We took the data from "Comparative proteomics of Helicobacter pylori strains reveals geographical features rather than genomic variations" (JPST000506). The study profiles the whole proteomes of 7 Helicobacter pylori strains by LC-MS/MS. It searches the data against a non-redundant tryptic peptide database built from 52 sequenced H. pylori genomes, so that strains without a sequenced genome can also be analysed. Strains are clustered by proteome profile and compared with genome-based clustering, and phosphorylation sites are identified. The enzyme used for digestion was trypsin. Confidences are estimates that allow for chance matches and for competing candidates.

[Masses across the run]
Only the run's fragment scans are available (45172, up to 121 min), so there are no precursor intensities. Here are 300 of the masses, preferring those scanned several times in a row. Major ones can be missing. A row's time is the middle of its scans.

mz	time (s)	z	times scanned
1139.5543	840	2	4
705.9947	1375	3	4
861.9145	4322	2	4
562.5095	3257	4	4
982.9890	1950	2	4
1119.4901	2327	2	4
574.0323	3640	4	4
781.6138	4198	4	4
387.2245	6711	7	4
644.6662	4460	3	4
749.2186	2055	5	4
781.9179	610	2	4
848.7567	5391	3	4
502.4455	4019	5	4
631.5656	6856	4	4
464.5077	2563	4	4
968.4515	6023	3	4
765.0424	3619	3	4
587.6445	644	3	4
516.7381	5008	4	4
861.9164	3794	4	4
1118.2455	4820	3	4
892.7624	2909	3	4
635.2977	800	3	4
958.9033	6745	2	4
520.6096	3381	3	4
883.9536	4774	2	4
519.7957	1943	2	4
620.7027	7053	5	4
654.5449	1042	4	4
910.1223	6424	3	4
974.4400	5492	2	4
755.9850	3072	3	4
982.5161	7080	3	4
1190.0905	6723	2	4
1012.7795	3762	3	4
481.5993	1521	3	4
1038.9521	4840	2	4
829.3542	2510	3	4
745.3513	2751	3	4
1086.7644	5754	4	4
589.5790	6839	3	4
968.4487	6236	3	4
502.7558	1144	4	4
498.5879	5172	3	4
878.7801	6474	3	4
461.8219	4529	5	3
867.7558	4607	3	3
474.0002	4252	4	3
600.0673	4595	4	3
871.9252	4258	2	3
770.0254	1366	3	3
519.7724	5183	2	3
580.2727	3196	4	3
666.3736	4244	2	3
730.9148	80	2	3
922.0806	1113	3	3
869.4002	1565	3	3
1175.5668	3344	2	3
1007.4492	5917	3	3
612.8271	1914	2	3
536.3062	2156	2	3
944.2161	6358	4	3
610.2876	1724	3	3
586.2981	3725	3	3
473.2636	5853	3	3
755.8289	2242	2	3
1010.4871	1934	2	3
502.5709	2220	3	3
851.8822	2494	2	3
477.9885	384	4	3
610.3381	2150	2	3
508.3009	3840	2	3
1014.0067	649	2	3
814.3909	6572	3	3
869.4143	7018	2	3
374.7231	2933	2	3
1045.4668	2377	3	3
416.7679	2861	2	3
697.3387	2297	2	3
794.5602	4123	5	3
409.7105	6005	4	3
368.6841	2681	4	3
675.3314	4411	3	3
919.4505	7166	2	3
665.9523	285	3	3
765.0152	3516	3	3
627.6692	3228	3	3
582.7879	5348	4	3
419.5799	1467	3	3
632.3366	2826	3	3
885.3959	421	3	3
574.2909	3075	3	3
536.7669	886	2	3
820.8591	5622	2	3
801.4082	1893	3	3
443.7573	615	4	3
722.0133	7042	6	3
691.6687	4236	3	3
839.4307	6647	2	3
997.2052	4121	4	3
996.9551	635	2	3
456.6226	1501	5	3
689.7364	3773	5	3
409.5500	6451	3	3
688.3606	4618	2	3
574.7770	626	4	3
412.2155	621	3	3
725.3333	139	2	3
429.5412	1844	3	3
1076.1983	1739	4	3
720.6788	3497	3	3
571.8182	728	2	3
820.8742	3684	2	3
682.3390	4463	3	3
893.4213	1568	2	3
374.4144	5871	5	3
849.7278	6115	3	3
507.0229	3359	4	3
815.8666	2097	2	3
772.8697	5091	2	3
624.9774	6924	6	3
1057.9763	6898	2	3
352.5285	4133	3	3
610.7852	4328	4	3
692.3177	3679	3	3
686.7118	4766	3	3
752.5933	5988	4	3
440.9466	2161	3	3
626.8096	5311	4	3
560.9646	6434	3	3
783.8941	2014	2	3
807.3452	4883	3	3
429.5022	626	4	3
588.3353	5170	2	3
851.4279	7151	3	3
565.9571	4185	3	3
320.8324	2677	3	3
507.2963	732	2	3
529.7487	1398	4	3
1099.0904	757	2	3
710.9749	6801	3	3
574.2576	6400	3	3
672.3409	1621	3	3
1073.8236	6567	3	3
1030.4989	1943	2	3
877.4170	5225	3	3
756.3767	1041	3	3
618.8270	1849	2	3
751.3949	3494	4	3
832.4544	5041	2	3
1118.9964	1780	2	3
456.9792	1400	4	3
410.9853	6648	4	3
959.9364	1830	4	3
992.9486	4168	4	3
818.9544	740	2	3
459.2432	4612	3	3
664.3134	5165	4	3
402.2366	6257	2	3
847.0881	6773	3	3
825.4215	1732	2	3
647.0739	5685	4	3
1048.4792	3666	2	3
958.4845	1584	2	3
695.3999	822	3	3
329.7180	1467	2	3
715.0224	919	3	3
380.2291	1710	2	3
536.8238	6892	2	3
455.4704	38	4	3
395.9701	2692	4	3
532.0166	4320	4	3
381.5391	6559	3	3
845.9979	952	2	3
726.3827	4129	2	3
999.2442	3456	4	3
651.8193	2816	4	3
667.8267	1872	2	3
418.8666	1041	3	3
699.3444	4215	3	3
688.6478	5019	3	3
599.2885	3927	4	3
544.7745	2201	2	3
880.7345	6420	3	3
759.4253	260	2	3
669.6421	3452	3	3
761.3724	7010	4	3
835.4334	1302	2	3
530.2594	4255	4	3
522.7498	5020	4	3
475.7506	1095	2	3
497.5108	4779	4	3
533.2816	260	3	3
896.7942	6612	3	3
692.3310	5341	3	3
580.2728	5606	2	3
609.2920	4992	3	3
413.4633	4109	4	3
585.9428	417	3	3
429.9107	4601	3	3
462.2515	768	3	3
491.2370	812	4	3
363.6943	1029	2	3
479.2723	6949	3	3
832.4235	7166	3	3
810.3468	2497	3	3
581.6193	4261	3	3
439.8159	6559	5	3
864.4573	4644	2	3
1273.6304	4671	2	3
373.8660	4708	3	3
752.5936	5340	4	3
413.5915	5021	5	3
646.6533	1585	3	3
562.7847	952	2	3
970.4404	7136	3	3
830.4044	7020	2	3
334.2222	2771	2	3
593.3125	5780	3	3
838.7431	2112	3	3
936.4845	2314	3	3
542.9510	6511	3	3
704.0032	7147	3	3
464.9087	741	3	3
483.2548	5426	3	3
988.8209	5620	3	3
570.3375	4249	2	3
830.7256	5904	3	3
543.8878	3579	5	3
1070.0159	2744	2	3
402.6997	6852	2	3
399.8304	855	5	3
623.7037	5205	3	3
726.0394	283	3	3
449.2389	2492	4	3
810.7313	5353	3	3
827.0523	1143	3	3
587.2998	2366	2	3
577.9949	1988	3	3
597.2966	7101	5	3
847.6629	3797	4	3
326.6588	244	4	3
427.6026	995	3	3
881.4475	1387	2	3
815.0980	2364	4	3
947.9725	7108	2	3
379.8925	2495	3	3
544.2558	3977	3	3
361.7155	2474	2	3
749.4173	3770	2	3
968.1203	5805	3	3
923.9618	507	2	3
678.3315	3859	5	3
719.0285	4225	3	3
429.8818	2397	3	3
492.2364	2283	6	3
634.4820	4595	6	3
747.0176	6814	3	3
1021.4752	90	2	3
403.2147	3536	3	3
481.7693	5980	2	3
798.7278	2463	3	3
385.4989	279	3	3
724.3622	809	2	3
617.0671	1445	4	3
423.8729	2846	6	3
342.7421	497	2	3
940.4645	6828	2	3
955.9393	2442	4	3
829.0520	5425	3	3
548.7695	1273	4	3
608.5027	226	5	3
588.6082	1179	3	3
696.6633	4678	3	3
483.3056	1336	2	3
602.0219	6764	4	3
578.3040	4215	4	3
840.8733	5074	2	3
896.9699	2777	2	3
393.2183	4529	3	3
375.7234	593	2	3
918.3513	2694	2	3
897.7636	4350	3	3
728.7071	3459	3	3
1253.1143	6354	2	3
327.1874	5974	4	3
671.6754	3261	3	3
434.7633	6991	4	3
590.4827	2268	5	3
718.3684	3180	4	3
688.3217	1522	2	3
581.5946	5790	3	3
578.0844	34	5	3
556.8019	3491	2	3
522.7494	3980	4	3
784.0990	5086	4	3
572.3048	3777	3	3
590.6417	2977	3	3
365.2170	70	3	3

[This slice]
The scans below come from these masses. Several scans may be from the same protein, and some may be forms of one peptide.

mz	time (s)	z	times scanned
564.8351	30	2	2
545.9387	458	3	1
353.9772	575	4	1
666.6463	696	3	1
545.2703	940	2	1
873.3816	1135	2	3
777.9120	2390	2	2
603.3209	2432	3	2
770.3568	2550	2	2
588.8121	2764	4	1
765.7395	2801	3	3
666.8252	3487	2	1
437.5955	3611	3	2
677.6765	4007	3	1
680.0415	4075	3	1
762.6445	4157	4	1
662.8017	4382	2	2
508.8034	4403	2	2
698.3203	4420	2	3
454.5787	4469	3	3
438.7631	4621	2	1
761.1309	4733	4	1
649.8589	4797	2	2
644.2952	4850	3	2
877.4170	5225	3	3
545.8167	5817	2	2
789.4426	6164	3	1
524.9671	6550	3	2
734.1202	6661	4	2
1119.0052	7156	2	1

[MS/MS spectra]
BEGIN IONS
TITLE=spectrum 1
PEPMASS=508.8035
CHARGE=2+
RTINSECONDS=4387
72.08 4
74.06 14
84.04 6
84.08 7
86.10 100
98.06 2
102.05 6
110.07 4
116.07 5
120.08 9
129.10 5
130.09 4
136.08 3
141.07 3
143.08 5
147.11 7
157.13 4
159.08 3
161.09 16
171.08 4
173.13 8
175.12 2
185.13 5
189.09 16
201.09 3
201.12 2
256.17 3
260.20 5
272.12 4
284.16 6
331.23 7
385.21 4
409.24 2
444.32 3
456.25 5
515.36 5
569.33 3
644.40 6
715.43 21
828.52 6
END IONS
Possible peptides:
  TSIAEALALK, near certain
Assignments: {"a1": 74.06, "E-18 immonium": 84.04, "K-17 immonium": 84.08, "L/I immonium": 86.10, "E immonium": 102.05, "y1-18": 129.10, "y1-17": 130.09, "y1": 147.11, "int(IA-28)": 157.13, "a2": 161.09, "b2-18": 171.08, "int(SI-28)": 173.13, "int(IA)": 185.13, "b2": 189.09, "int(AE)": 201.09, "int(SI)": 201.12, "int(ALA)": 256.17, "y2": 260.20, "int(AEA)": 272.12, "b3-18": 284.16, "y3": 331.23, "int(IAEA)": 385.21, "y4": 444.32, "y5": 515.36, "y6": 644.40, "y7": 715.43, "y8": 828.52}

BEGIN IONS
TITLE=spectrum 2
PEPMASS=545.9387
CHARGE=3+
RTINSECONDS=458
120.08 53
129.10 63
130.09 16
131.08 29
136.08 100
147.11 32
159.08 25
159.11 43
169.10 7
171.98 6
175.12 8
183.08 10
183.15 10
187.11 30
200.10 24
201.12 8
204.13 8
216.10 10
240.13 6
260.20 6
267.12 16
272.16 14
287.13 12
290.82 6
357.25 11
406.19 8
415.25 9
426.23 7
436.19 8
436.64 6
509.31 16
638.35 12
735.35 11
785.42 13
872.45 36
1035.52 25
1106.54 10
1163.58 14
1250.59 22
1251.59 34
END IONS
Possible peptides:
  VSAQSGAYSFESFKK, near certain
Assignments: {"F immonium": 120.08, "y1-18": 129.10, "y1-17": 130.09, "int(SA-28)": 131.08, "Y immonium": 136.08, "y1": 147.11, "int(SA)": 159.08, "a2": 159.11, "b2-18": 169.10, "b2": 187.11, "int(AQ)": 200.10, "int(QS)": 216.10, "b3-18": 240.13, "int(SAQ)": 287.13, "y4": 509.31, "y5": 638.35, "y6": 785.42, "y7": 872.45, "y8": 1035.52, "y10": 1163.58, "y11": 1250.59}

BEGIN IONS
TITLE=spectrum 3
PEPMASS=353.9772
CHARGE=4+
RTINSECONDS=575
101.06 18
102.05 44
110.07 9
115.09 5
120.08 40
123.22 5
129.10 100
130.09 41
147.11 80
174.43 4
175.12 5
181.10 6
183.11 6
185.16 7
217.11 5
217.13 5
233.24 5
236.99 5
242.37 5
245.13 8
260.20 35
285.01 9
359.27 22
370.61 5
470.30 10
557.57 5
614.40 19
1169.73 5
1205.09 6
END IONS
Possible peptides:
  IKKPFLPTEVLK, very likely
Assignments: {"E immonium": 102.05, "F immonium": 120.08, "y1-18": 129.10, "y1-17": 130.09, "y1": 147.11, "int(PF-28)": 217.13, "int(PF)": 245.13, "y2": 260.20, "y3": 359.27, "y4-18": 470.30, "b5": 614.40}

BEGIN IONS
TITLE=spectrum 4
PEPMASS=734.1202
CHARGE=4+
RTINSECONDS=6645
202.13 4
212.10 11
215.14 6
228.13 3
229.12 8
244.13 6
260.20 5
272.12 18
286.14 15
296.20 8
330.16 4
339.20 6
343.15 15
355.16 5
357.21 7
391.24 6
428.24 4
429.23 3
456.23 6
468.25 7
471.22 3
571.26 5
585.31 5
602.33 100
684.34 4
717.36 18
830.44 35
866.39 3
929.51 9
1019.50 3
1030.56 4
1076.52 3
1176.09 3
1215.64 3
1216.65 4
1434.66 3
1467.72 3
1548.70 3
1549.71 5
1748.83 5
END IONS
Possible peptides:
  VTIDGVAQNGNIFHHDANTVIDPNMIK, very likely
Assignments: {"int(PN)": 212.10, "int(TI)": 215.14, "int(NI)": 228.13, "int(ID)": 229.12, "y2": 260.20, "int(DGV)": 272.12, "int(IDG)": 286.14, "b3-18": 296.20, "int(TID)": 330.16, "int(PNM)": 343.15, "y3": 391.24, "b4": 429.23, "int(PNMI)": 456.23, "b5-18": 468.25, "y5": 602.33, "y6": 717.36, "y7": 830.44, "y8": 929.51, "y9": 1030.56, "y11": 1215.64, "y11 13C": 1216.65, "y13": 1467.72}

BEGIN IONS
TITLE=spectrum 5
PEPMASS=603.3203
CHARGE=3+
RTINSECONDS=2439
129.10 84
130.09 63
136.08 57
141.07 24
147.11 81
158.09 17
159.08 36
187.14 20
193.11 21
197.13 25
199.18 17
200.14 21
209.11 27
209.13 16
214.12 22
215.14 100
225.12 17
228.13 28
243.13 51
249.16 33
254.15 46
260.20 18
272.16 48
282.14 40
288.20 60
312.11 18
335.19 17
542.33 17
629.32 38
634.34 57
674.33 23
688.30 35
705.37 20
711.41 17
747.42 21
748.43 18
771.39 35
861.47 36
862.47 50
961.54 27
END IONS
Possible peptides:
  ELAH[Carbamidomethyl]TINFNHNLSLK, long shot
Assignments: {"y1-18": 129.10, "y1-17": 130.09, "y1": 147.11, "a2": 215.14, "b2-18": 225.12, "b2": 243.13, "y2": 260.20, "y6": 711.41}

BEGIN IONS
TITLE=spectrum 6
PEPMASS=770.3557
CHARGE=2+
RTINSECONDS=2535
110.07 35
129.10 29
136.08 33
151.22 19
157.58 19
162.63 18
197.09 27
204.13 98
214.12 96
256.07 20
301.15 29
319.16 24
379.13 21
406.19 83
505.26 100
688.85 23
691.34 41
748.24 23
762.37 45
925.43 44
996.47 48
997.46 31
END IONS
Possible peptides:
  VNSDQAYAWVSDGK, near certain
Assignments: {"y1-18": 129.10, "Y immonium": 136.08, "b2-17": 197.09, "y2": 204.13, "b2": 214.12, "b3": 301.15, "y3": 319.16, "y4": 406.19, "y5": 505.26, "y6": 691.34, "y7": 762.37, "y8": 925.43, "y9": 996.47, "y9 13C": 997.46}

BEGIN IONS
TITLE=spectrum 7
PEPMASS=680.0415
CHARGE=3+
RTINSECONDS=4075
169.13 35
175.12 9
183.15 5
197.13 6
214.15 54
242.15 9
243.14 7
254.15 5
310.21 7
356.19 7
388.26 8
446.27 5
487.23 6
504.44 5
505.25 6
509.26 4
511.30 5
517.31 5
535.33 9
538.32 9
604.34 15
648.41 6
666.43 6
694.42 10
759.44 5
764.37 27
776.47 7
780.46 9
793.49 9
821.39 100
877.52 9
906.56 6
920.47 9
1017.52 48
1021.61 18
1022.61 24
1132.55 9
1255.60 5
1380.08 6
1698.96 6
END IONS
Possible peptides:
  [Carbamidomethyl]-ALNKPIVLDPVGC[Carbamidomethyl]SASALR, likely
Assignments: {"int(PV-28)": 169.13, "y1": 175.12, "int(PV)": 197.13, "a2": 214.15, "b2": 242.15, "int(NK)": 243.14, "int(PVG)": 254.15, "int(PIV)": 310.21, "b3": 356.19, "y4": 446.27, "y10(2+)": 509.26, "b9(2+)": 511.30, "y5": 517.31, "int(PIVLD)": 538.32, "y6": 604.34, "a6": 666.43, "b6": 694.42, "y7": 764.37, "b7-17": 776.47, "b7": 793.49, "y8": 821.39, "b8": 906.56, "y9": 920.47, "y10": 1017.52, "b9": 1021.61, "y11": 1132.55}

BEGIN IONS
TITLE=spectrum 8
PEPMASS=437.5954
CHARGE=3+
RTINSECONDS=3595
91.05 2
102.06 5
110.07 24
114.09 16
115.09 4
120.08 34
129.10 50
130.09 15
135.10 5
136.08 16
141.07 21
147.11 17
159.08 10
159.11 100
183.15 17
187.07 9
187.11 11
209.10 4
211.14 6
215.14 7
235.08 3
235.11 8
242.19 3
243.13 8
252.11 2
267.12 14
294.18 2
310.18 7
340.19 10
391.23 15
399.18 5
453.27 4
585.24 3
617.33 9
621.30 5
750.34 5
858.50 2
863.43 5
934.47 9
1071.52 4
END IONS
Possible peptides:
  PLEILKPEPFK, near certain
Assignments: {"E immonium": 102.06, "F immonium": 120.08, "y1-18": 129.10, "y1-17": 130.09, "y1": 147.11, "a2": 183.15, "b2": 211.14, "y2": 294.18, "b3": 340.19, "y3": 391.23, "b4": 453.27, "y5": 617.33, "y7": 858.50}

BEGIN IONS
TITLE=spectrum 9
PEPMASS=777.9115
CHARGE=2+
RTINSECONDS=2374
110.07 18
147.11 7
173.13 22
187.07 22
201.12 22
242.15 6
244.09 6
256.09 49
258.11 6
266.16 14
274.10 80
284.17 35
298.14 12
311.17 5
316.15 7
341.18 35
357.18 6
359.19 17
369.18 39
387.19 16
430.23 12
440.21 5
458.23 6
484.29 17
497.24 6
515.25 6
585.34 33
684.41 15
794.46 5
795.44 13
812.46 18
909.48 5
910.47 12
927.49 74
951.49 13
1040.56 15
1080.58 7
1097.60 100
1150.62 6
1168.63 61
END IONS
Possible peptides:
  ADSLAGIDQVTSLHK, near certain
Assignments: {"H immonium": 110.07, "y1": 147.11, "int(SL-28)": 173.13, "b2": 187.07, "int(SL)": 201.12, "int(LAG)": 242.15, "int(DQ)": 244.09, "b3-18": 256.09, "y2-18": 266.16, "b3": 274.10, "y2": 284.17, "int(DSL-18)": 298.14, "int(DSL)": 316.15, "int(IDQ)": 357.18, "a4": 359.19, "b4-18": 369.18, "b4": 387.19, "a5": 430.23, "b5-18": 440.21, "b5": 458.23, "y4": 484.29, "b6-18": 497.24, "b6": 515.25, "y5": 585.34, "y6": 684.41, "y7-18": 794.46, "y7-17": 795.44, "y7": 812.46, "y8-18": 909.48, "y8-17": 910.47, "y8": 927.49, "y10": 1097.60, "y11-18": 1150.62, "y11": 1168.63}

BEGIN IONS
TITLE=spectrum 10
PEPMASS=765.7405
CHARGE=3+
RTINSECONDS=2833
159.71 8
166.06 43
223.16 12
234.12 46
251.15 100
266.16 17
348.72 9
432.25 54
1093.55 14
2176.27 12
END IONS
Possible peptides:
  IHKPGYGVHNVFINWTPTSK, toss-up
Assignments: {"a2": 223.16, "b2": 251.15, "int(HK)": 266.16, "y4": 432.25, "y9": 1093.55}

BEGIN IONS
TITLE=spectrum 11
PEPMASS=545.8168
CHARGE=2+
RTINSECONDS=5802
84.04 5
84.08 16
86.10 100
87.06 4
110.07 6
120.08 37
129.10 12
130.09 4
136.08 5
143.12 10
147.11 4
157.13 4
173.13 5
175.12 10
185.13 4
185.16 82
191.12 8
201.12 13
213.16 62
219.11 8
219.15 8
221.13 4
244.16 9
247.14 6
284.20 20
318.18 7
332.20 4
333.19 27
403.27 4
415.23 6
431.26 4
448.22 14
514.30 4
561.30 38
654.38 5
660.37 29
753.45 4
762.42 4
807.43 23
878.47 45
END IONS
Possible peptides:
  VLAFVLDASR, near certain
Assignments: {"L/I immonium": 86.10, "F immonium": 120.08, "int(LA-28)": 157.13, "y1": 175.12, "int(LA)": 185.13, "a2": 185.16, "int(AF-28)": 191.12, "b2": 213.16, "int(AF)": 219.11, "int(FV-28)": 219.15, "int(FV)": 247.14, "b3": 284.20, "int(AFV)": 318.18, "int(LAF)": 332.20, "y3": 333.19, "a4": 403.27, "b4": 431.26, "y4": 448.22, "y5": 561.30, "y6": 660.37, "y7": 807.43, "y8": 878.47}

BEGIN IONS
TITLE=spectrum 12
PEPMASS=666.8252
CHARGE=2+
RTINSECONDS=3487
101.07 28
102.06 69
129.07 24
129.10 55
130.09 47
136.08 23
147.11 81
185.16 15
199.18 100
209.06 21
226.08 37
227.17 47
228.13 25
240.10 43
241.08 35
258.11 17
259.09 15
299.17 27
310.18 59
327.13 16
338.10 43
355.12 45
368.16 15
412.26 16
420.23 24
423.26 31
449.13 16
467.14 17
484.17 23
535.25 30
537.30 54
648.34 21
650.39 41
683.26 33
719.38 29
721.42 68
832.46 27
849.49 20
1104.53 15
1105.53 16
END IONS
Possible peptides:
  [Gln->pyro-Glu]-QNEEQALNLYK, near certain
Assignments: {"Q immonium": 101.07, "E immonium": 102.06, "y1-18": 129.10, "y1-17": 130.09, "Y immonium": 136.08, "y1": 147.11, "b2-17": 209.06, "b2": 226.08, "int(LN)": 228.13, "int(EQ-18)": 240.10, "int(EE-18)": 241.08, "int(EQ)": 258.11, "int(EE)": 259.09, "int(ALN)": 299.17, "y2": 310.18, "a3": 327.13, "b3-17": 338.10, "b3": 355.12, "int(ALNL)": 412.26, "y3": 423.26, "b4-17": 467.14, "b4": 484.17, "y4": 537.30, "y5": 650.39, "b6": 683.26, "y6": 721.42, "y7-17": 832.46, "y7": 849.49}

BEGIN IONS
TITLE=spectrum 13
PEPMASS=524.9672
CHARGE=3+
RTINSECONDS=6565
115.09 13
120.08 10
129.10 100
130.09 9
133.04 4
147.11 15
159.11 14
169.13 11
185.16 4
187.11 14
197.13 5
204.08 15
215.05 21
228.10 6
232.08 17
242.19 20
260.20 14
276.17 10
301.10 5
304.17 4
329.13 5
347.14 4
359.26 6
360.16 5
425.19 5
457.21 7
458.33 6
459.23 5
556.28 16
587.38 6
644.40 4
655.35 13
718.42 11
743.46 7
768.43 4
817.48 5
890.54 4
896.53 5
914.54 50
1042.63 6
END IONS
Possible peptides:
  AC[Carbamidomethyl]SVLKPVMEVVLK, near certain
Assignments: {"y1-18": 129.10, "y1-17": 130.09, "C(cam) immonium": 133.04, "y1": 147.11, "a2": 204.08, "b2": 232.08, "y2-18": 242.19, "y2": 260.20, "b3-18": 301.10, "int(C[Carbamidomethyl]SV-18)": 329.13, "int(C[Carbamidomethyl]SV)": 347.14, "y3": 359.26, "int(VME)": 360.16, "int(PVME)": 457.21, "y4": 458.33, "int(VMEV)": 459.23, "int(PVMEV)": 556.28, "y5": 587.38, "int(PVMEVV)": 655.35, "y6": 718.42, "y7": 817.48, "y8-18": 896.53, "y8": 914.54, "y9": 1042.63}

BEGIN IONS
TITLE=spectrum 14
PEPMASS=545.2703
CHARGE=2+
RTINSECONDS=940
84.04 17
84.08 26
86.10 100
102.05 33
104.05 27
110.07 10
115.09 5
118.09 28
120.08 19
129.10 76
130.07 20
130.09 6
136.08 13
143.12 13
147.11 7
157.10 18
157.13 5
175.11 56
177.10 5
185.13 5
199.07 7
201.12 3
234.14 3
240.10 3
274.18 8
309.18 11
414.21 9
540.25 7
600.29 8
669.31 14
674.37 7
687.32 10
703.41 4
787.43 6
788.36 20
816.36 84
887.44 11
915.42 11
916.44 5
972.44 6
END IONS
Possible peptides:
  [Carbamidomethyl]-RAEWSEVGV, toss-up
  RAE[Carbamidomethyl]WSEVGV, long shot
Localization is not certain.
Assignments, assuming the first: {"E-18 immonium": 84.04, "E immonium": 102.05, "y1": 118.09, "y2-18": 157.10, "y2": 175.11, "y3": 274.18, "b3": 414.21, "b4": 600.29, "b5-18": 669.31, "b5": 687.32, "a6": 788.36, "b6": 816.36, "a7": 887.44, "b7": 915.42, "b7 13C": 916.44, "b8": 972.44}

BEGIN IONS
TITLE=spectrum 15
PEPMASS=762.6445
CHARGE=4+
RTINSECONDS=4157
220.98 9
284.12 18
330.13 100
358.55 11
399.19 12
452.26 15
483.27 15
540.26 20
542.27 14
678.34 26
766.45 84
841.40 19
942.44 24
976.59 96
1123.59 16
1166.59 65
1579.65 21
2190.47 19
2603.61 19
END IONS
Possible peptides: no confident match

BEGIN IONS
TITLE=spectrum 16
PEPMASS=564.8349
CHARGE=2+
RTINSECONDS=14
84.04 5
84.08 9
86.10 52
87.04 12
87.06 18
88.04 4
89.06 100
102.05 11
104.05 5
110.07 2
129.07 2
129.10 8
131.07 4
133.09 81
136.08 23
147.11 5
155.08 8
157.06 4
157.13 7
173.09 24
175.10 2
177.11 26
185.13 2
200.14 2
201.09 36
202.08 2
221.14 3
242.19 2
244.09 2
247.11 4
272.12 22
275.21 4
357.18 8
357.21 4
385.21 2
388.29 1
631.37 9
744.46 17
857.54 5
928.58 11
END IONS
Possible peptides:
  SLSPKEIVQK, toss-up
Assignments: {"E-18 immonium": 84.04, "K-17 immonium": 84.08, "L/I immonium": 86.10, "E immonium": 102.05, "y1-18": 129.10, "y1": 147.11, "y3-17": 357.21, "b4": 385.21, "y6": 744.46, "y8": 928.58}

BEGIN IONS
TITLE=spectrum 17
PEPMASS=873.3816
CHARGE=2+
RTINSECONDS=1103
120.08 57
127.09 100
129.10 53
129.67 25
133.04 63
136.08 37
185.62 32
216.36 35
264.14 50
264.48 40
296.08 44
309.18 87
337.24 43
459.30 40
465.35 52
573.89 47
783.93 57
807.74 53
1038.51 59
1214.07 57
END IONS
Possible peptides: no confident match

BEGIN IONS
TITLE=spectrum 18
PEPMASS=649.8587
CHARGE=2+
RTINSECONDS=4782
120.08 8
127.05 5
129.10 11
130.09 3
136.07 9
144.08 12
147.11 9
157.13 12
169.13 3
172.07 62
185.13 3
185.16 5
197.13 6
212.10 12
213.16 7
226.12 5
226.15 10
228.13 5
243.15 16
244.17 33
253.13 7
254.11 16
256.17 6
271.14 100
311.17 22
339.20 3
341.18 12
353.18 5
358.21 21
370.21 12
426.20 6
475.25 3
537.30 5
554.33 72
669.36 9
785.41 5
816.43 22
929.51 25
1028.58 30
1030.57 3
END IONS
Possible peptides:
  NGVVLFDPVNPK, near certain
Assignments: {"F immonium": 120.08, "y1-18": 129.10, "y1-17": 130.09, "a2": 144.08, "y1": 147.11, "int(PV-28)": 169.13, "b2": 172.07, "int(VL-28)": 185.16, "int(PV)": 197.13, "int(NP)": 212.10, "int(VL)": 213.16, "y2-18": 226.15, "a3": 243.15, "y2": 244.17, "b3-18": 253.13, "b3-17": 254.11, "int(GVV)": 256.17, "b3": 271.14, "int(PVN)": 311.17, "y3-17": 341.18, "b4-17": 353.18, "y3": 358.21, "b4": 370.21, "int(DPVN)": 426.20, "int(VLFD)": 475.25, "y5-17": 537.30, "y5": 554.33, "y6": 669.36, "y7": 816.43, "y8": 929.51, "y9": 1028.58}

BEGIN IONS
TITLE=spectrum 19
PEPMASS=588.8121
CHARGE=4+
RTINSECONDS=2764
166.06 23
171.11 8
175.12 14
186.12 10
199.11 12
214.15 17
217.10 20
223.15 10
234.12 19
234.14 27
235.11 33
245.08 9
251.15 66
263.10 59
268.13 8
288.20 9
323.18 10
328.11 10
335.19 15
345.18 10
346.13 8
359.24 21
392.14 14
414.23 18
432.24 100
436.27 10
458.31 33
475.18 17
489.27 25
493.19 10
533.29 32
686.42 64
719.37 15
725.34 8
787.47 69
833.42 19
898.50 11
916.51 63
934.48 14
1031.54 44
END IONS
Possible peptides:
  IHK[Carbamidomethyl]PGYGVHNVFINWTPTSK, long shot
  IHKPGYGVH[Carbamidomethyl]NVFINWTPTSK, long shot
  [Carbamidomethyl]-IHKPGYGVHNVFINWTPTSK, long shot
Localization is not certain.
Assignments, assuming the first: {"a2": 223.15, "y2": 234.14, "b2": 251.15, "y3": 335.19, "y4-18": 414.23, "y4": 432.24, "b3": 436.27, "y5": 533.29, "y6": 719.37, "y7": 833.42}

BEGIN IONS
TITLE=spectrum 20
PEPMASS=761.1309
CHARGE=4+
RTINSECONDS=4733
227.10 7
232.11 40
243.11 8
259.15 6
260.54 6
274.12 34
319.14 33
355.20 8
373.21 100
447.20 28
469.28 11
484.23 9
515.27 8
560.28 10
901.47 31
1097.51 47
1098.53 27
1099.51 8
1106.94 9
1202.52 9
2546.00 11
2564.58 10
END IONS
Possible peptides: no confident match

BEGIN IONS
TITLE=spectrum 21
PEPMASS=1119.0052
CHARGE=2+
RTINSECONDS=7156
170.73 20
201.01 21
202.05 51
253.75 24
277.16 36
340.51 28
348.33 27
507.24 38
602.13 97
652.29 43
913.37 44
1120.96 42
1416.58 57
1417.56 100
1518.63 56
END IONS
Possible peptides:
  IYTEVLTSGDMITC[Carbamidomethyl]PYC[Carbamidomethyl]GR with an M+1 precursor, very likely
Assignments: {"b2": 277.16, "b4": 507.24, "y5": 652.29, "y7": 913.37, "y12": 1416.58}

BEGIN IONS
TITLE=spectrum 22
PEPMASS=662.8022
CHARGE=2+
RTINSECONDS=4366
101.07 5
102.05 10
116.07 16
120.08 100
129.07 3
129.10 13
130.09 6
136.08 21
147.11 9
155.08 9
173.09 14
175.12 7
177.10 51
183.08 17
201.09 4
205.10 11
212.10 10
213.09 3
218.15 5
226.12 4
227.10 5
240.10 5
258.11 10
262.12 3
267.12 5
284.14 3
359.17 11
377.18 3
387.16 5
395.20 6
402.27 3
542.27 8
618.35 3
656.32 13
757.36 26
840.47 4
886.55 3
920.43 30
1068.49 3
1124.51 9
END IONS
Possible peptides:
  EAGFYTNFGYR, near certain
Assignments: {"int(AG-28)": 101.07, "a1": 102.05, "F immonium": 120.08, "int(AG)": 129.07, "Y immonium": 136.08, "a2": 173.09, "y1": 175.12, "int(GF-28)": 177.10, "b2-18": 183.08, "b2": 201.09, "int(GF)": 205.10, "b3-18": 240.10, "b3": 258.11, "int(NF)": 262.12, "b4-18": 387.16, "y3": 395.20, "y4": 542.27, "y5": 656.32, "y6": 757.36, "y7": 920.43, "y9": 1124.51}

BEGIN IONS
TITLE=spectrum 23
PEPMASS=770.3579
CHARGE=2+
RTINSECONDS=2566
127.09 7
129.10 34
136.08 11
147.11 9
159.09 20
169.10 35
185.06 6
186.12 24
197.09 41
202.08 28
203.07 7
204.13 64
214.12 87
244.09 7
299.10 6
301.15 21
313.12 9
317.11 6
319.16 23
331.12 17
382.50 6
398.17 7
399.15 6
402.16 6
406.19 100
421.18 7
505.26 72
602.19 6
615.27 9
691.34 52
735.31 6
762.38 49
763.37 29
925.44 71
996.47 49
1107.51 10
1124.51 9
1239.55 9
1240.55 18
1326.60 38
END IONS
The same precursor as scan 6. The peaks in common include that scan's y2, y3, y4, y5, y6, y7, y8 and y9.
Possible peptides:
  VNSDQAYAWVSDGK, near certain
Assignments: {"y1-18": 129.10, "Y immonium": 136.08, "y1": 147.11, "W immonium": 159.09, "int(SD-18)": 185.06, "a2": 186.12, "b2-17": 197.09, "int(NS)": 202.08, "int(SD)": 203.07, "y2": 204.13, "b2": 214.12, "int(DQ)": 244.09, "int(NSD-18)": 299.10, "b3": 301.15, "int(SDQ-18)": 313.12, "int(NSD)": 317.11, "y3": 319.16, "int(SDQ)": 331.12, "b4-18": 398.17, "b4-17": 399.15, "int(SDQA)": 402.16, "y4": 406.19, "int(YAW)": 421.18, "y5": 505.26, "b6": 615.27, "y6": 691.34, "y7": 762.38, "y7 13C": 763.37, "y8": 925.44, "y9": 996.47, "y10-17": 1107.51, "y11": 1239.55, "y12": 1326.60}

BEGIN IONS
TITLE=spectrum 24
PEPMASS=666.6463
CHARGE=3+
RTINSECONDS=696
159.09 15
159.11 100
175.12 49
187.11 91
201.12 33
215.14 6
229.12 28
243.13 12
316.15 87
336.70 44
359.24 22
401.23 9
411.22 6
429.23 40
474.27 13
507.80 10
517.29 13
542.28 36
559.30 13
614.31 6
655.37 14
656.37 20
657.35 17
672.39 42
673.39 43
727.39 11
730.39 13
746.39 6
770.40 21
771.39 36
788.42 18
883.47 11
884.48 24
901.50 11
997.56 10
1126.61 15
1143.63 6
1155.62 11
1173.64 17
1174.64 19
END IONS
Possible peptides:
  QC[Carbamidomethyl]GWAANHTLEGAQDLAR, toss-up
Assignments: {"W immonium": 159.09, "y1": 175.12, "y4-17(2+)": 229.12, "y3": 359.24, "y4": 474.27, "y6-18": 655.37, "y7": 730.39}

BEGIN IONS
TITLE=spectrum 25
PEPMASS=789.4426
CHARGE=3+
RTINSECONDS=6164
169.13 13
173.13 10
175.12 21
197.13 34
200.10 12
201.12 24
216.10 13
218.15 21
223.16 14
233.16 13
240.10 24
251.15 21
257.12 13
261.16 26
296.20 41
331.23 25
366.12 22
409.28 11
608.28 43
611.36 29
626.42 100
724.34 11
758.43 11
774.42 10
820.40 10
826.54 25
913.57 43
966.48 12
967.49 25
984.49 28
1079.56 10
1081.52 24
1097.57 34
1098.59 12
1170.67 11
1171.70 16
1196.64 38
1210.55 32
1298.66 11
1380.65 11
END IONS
Possible peptides:
  LFISH[Carbamidomethyl]QNSLVEQSSIPVVIAK, long shot
Assignments: {"int(PV-28)": 169.13, "int(PV)": 197.13, "y2-17": 201.12, "int(QS)": 216.10, "y2": 218.15, "a2": 233.16, "b2": 261.16, "int(PVV)": 296.20, "y3": 331.23, "int(IPVV)": 409.28, "y6": 626.42, "y8": 826.54, "y9": 913.57, "b8-18": 966.48, "b8": 984.49, "b9-18": 1079.56, "b9": 1097.57, "b9 13C": 1098.59, "y11": 1170.67, "b10": 1196.64}

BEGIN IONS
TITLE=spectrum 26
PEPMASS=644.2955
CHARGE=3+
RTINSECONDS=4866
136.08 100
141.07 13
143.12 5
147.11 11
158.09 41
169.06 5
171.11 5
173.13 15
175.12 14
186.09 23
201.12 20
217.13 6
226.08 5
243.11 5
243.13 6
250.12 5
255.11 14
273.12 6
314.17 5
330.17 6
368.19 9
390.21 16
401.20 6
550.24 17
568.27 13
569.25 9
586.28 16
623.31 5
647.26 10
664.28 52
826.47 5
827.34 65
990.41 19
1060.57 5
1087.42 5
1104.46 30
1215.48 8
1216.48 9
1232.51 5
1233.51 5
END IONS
Possible peptides:
  NASLEAIQNYYNC[Carbamidomethyl]SQR, near certain
Assignments: {"Y immonium": 136.08, "a2": 158.09, "b2-17": 169.06, "int(SL-28)": 173.13, "y1": 175.12, "b2": 186.09, "int(SL)": 201.12, "int(QN)": 243.11, "int(LE)": 243.13, "b3-18": 255.11, "b3": 273.12, "int(LEA)": 314.17, "int(SLE)": 330.17, "b4-18": 368.19, "y3": 390.21, "int(ASLE)": 401.20, "y4": 550.24, "b6-18": 568.27, "b6-17": 569.25, "b6": 586.28, "y5-17": 647.26, "y5": 664.28, "y6": 827.34, "y7": 990.41, "y8-17": 1087.42, "y8": 1104.46, "y9-17": 1215.48, "y9-17 13C": 1216.48, "y9": 1232.51, "y9 13C": 1233.51}

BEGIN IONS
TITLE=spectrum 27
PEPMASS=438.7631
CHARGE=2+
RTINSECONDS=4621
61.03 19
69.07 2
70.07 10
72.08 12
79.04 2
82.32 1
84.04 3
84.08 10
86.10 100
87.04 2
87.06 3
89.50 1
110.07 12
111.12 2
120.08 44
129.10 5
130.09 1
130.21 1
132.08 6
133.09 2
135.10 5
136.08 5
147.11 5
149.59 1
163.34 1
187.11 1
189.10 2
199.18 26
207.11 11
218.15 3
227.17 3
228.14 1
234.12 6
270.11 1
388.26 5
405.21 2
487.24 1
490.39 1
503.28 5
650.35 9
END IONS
Possible peptides: none found

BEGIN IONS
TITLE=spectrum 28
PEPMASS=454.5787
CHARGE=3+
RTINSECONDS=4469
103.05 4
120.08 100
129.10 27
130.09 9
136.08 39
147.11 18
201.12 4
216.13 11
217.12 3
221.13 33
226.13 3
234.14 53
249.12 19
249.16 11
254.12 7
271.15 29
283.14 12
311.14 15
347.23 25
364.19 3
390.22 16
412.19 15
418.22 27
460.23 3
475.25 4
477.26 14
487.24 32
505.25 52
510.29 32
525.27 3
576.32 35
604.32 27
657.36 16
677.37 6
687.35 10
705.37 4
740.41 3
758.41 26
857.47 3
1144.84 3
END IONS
Possible peptides:
  RNFSVTFYLSK, near certain
Assignments: {"F immonium": 120.08, "y1-18": 129.10, "y1-17": 130.09, "y1": 147.11, "int(VT)": 201.12, "y2-18": 216.13, "y2-17": 217.12, "int(TF-28)": 221.13, "y2": 234.14, "int(TF)": 249.12, "b2-17": 254.12, "b2": 271.15, "int(FY-28)": 283.14, "int(FY)": 311.14, "y3": 347.23, "int(YLS)": 364.19, "a3": 390.22, "int(TFY)": 412.19, "b3": 418.22, "a4": 477.26, "b4-18": 487.24, "b4": 505.25, "y4": 510.29, "int(TFYL)": 525.27, "a5": 576.32, "b5": 604.32, "y5": 657.36, "a6": 677.37, "b6-18": 687.35, "b6": 705.37, "y6": 758.41, "y7": 857.47}

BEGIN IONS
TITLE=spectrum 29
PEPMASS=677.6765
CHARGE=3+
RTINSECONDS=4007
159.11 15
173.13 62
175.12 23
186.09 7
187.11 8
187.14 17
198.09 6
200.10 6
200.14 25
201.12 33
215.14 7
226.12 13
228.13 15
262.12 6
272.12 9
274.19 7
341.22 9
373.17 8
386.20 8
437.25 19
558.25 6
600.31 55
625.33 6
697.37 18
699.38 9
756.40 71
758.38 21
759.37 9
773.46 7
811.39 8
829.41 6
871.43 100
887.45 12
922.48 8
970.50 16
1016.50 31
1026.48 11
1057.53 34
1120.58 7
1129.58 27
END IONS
Possible peptides:
  TVGQSGLEAQSVDGVYYVR with an M+3 precursor, near certain
Assignments: {"int(SV-28)": 159.11, "a2": 173.13, "y1": 175.12, "int(GQ)": 186.09, "int(SV)": 187.11, "int(AQ)": 200.10, "b2": 201.12, "int(VDG)": 272.12, "y2": 274.19, "b4": 386.20, "y3": 437.25, "y4": 600.31, "b7-18": 625.33, "y5": 699.38, "y6": 756.40, "y7": 871.43, "y8": 970.50, "y9": 1057.53}

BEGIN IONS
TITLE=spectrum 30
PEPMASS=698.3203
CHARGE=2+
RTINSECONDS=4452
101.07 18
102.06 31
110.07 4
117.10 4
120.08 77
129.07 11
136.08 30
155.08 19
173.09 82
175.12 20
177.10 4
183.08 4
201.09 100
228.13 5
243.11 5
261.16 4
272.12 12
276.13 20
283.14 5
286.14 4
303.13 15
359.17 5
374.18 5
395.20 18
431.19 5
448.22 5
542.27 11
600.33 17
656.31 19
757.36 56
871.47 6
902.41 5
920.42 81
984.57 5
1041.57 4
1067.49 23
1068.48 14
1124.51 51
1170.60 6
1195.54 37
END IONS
Against scan 22, the neutral mass is about 71.04 Da heavier. The peaks in common include that scan's y1, y3, y4, y5, y6, y7 and y9. Moved by the same mass: that scan's b2 to 272.12 (b3 here).
Possible peptides:
  AEAGFYTNFGYR, near certain
Assignments: {"int(AG-28)": 101.07, "E immonium": 102.06, "F immonium": 120.08, "int(AG)": 129.07, "Y immonium": 136.08, "a2": 173.09, "y1": 175.12, "b2-18": 183.08, "b2": 201.09, "b3": 272.12, "int(AGF)": 276.13, "y3": 395.20, "y4": 542.27, "y5": 656.31, "y6": 757.36, "y7-18": 902.41, "y7": 920.42, "y8": 1067.49, "y9": 1124.51, "y10": 1195.54}

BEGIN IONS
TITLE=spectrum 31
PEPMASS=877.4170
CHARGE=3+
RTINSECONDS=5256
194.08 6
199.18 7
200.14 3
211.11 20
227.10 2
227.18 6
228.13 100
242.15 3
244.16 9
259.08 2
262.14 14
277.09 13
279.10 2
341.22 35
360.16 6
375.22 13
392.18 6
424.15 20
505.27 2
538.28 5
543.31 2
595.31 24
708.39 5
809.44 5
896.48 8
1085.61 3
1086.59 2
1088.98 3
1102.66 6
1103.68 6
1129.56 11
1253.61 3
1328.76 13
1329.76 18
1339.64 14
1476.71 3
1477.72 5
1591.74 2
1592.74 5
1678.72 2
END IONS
Possible peptides:
  VQIIYDYGSN[Deamidated]HSNNQSTIGYLDK, toss-up
  VQIIYDYGSNHSN[Deamidated]NQSTIGYLDK, long shot
  VQIIYDYGSNHSNN[Deamidated]QSTIGYLDK, long shot
  VQIIYDYGSNHSNNQ[Deamidated]STIGYLDK, long shot
Localization is not certain.
Assignments, assuming the first: {"int(II-28)": 199.18, "a2": 200.14, "b2-17": 211.11, "int(II)": 227.18, "b2": 228.13, "int(QI)": 242.15, "y2": 262.14, "int(YD)": 279.10, "b3": 341.22, "y3": 375.22, "int(IYD)": 392.18, "int(IIYD)": 505.27, "y4": 538.28, "y5": 595.31, "y6": 708.39, "y7": 809.44, "y8": 896.48, "y19(2+)": 1088.98, "y12": 1339.64, "y13": 1476.71, "y14": 1591.74, "y14 13C": 1592.74}

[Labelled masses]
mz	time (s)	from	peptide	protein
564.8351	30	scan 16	SLSPKEIVQK (uncertain)	Copper-transporting ATPase (A0A6F8ES72), if the peptide is right
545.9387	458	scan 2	VSAQSGAYSFESFKK	pdxA
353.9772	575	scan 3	IKKPFLPTEVLK	Poly E-rich protein (A0ABD7CB17)
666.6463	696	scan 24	QC[Carbamidomethyl]GWAANHTLEGAQDLAR (uncertain)	a variant or close relative of luxS, if the peptide is right
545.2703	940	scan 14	[Carbamidomethyl]-RAEWSEVGV (uncertain)	luxS, if the peptide is right
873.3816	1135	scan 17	unknown	-
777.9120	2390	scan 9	ADSLAGIDQVTSLHK	cheV1
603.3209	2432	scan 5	ELAH[Carbamidomethyl]TINFNHNLSLK (only a guess)	TonB-dependent receptor (A0AAX0RKT6), if the peptide is right
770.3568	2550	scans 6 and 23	VNSDQAYAWVSDGK	htpG
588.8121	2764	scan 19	IHK[Carbamidomethyl]PGYGVHNVFINWTPTSK (only a guess)	TonB-dependent receptor (A0AAX0RKT6), if the peptide is right
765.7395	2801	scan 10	IHKPGYGVHNVFINWTPTSK (uncertain)	TonB-dependent receptor (A0AAX0RKT6), if the peptide is right
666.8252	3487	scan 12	[Gln->pyro-Glu]-QNEEQALNLYK	hcpD
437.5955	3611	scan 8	PLEILKPEPFK	Peptidylprolyl isomerase (A0ABD7CCM7)
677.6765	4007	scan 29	TVGQSGLEAQSVDGVYYVR with an M+3 precursor	Chemotaxis protein (A0AAE5U7Q5)
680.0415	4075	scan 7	[Carbamidomethyl]-ALNKPIVLDPVGC[Carbamidomethyl]SASALR (uncertain)	hydroxyethylthiazole kinase (A0A2T6SVH7), if the peptide is right
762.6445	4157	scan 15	unknown	-
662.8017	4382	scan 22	EAGFYTNFGYR	TonB-dependent receptor (A0AAX0RKT6)
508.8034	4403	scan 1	TSIAEALALK	Chaperone protein ClpB (A0A4Y4XP72)
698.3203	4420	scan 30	AEAGFYTNFGYR	TonB-dependent receptor (A0AAX0RKT6)
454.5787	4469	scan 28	RNFSVTFYLSK	CopG family transcriptional regulator (A0AB37V0A3)
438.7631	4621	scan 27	unknown	-
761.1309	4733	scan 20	unknown	-
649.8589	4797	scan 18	NGVVLFDPVNPK	Chemotaxis protein (A0AAE5U7Q5)
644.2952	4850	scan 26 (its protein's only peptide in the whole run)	NASLEAIQNYYNC[Carbamidomethyl]SQR	Pyridoxal phosphate homeostasis protein (A0A7K1P0Z5) (rests on one peptide)
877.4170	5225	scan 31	VQIIYDYGSN[Deamidated]HSNNQSTIGYLDK (site uncertain)	phospholipase D (A0A7K1NYJ6)
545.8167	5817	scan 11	VLAFVLDASR	obg
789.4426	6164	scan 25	LFISH[Carbamidomethyl]QNSLVEQSSIPVVIAK (only a guess)	HP_0031, if the peptide is right
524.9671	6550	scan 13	AC[Carbamidomethyl]SVLKPVMEVVLK	ATP F0F1 synthase subunit delta (A0ABD6QZ29)
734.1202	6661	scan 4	VTIDGVAQNGNIFHHDANTVIDPNMIK	TonB-dependent receptor (A0AAX0RKT6)
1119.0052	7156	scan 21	IYTEVLTSGDMITC[Carbamidomethyl]PYC[Carbamidomethyl]GR with an M+1 precursor	C4-type zinc ribbon domain-containing protein (A0ABD7CCL2)

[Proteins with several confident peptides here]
- Scans 4, 22 and 30: 3 peptides of TonB-dependent receptor (BB432_00385, A0AAX0RKT6). These scans cover residues 94-120 and 163-174 of its 863 residues. Scans 5, 10 and 19 may belong here too.
- Scans 18 and 29: 2 peptides of Chemotaxis protein (BB406_02945, A0AAE5U7Q5). These scans cover residues 109-139 of its 565 residues.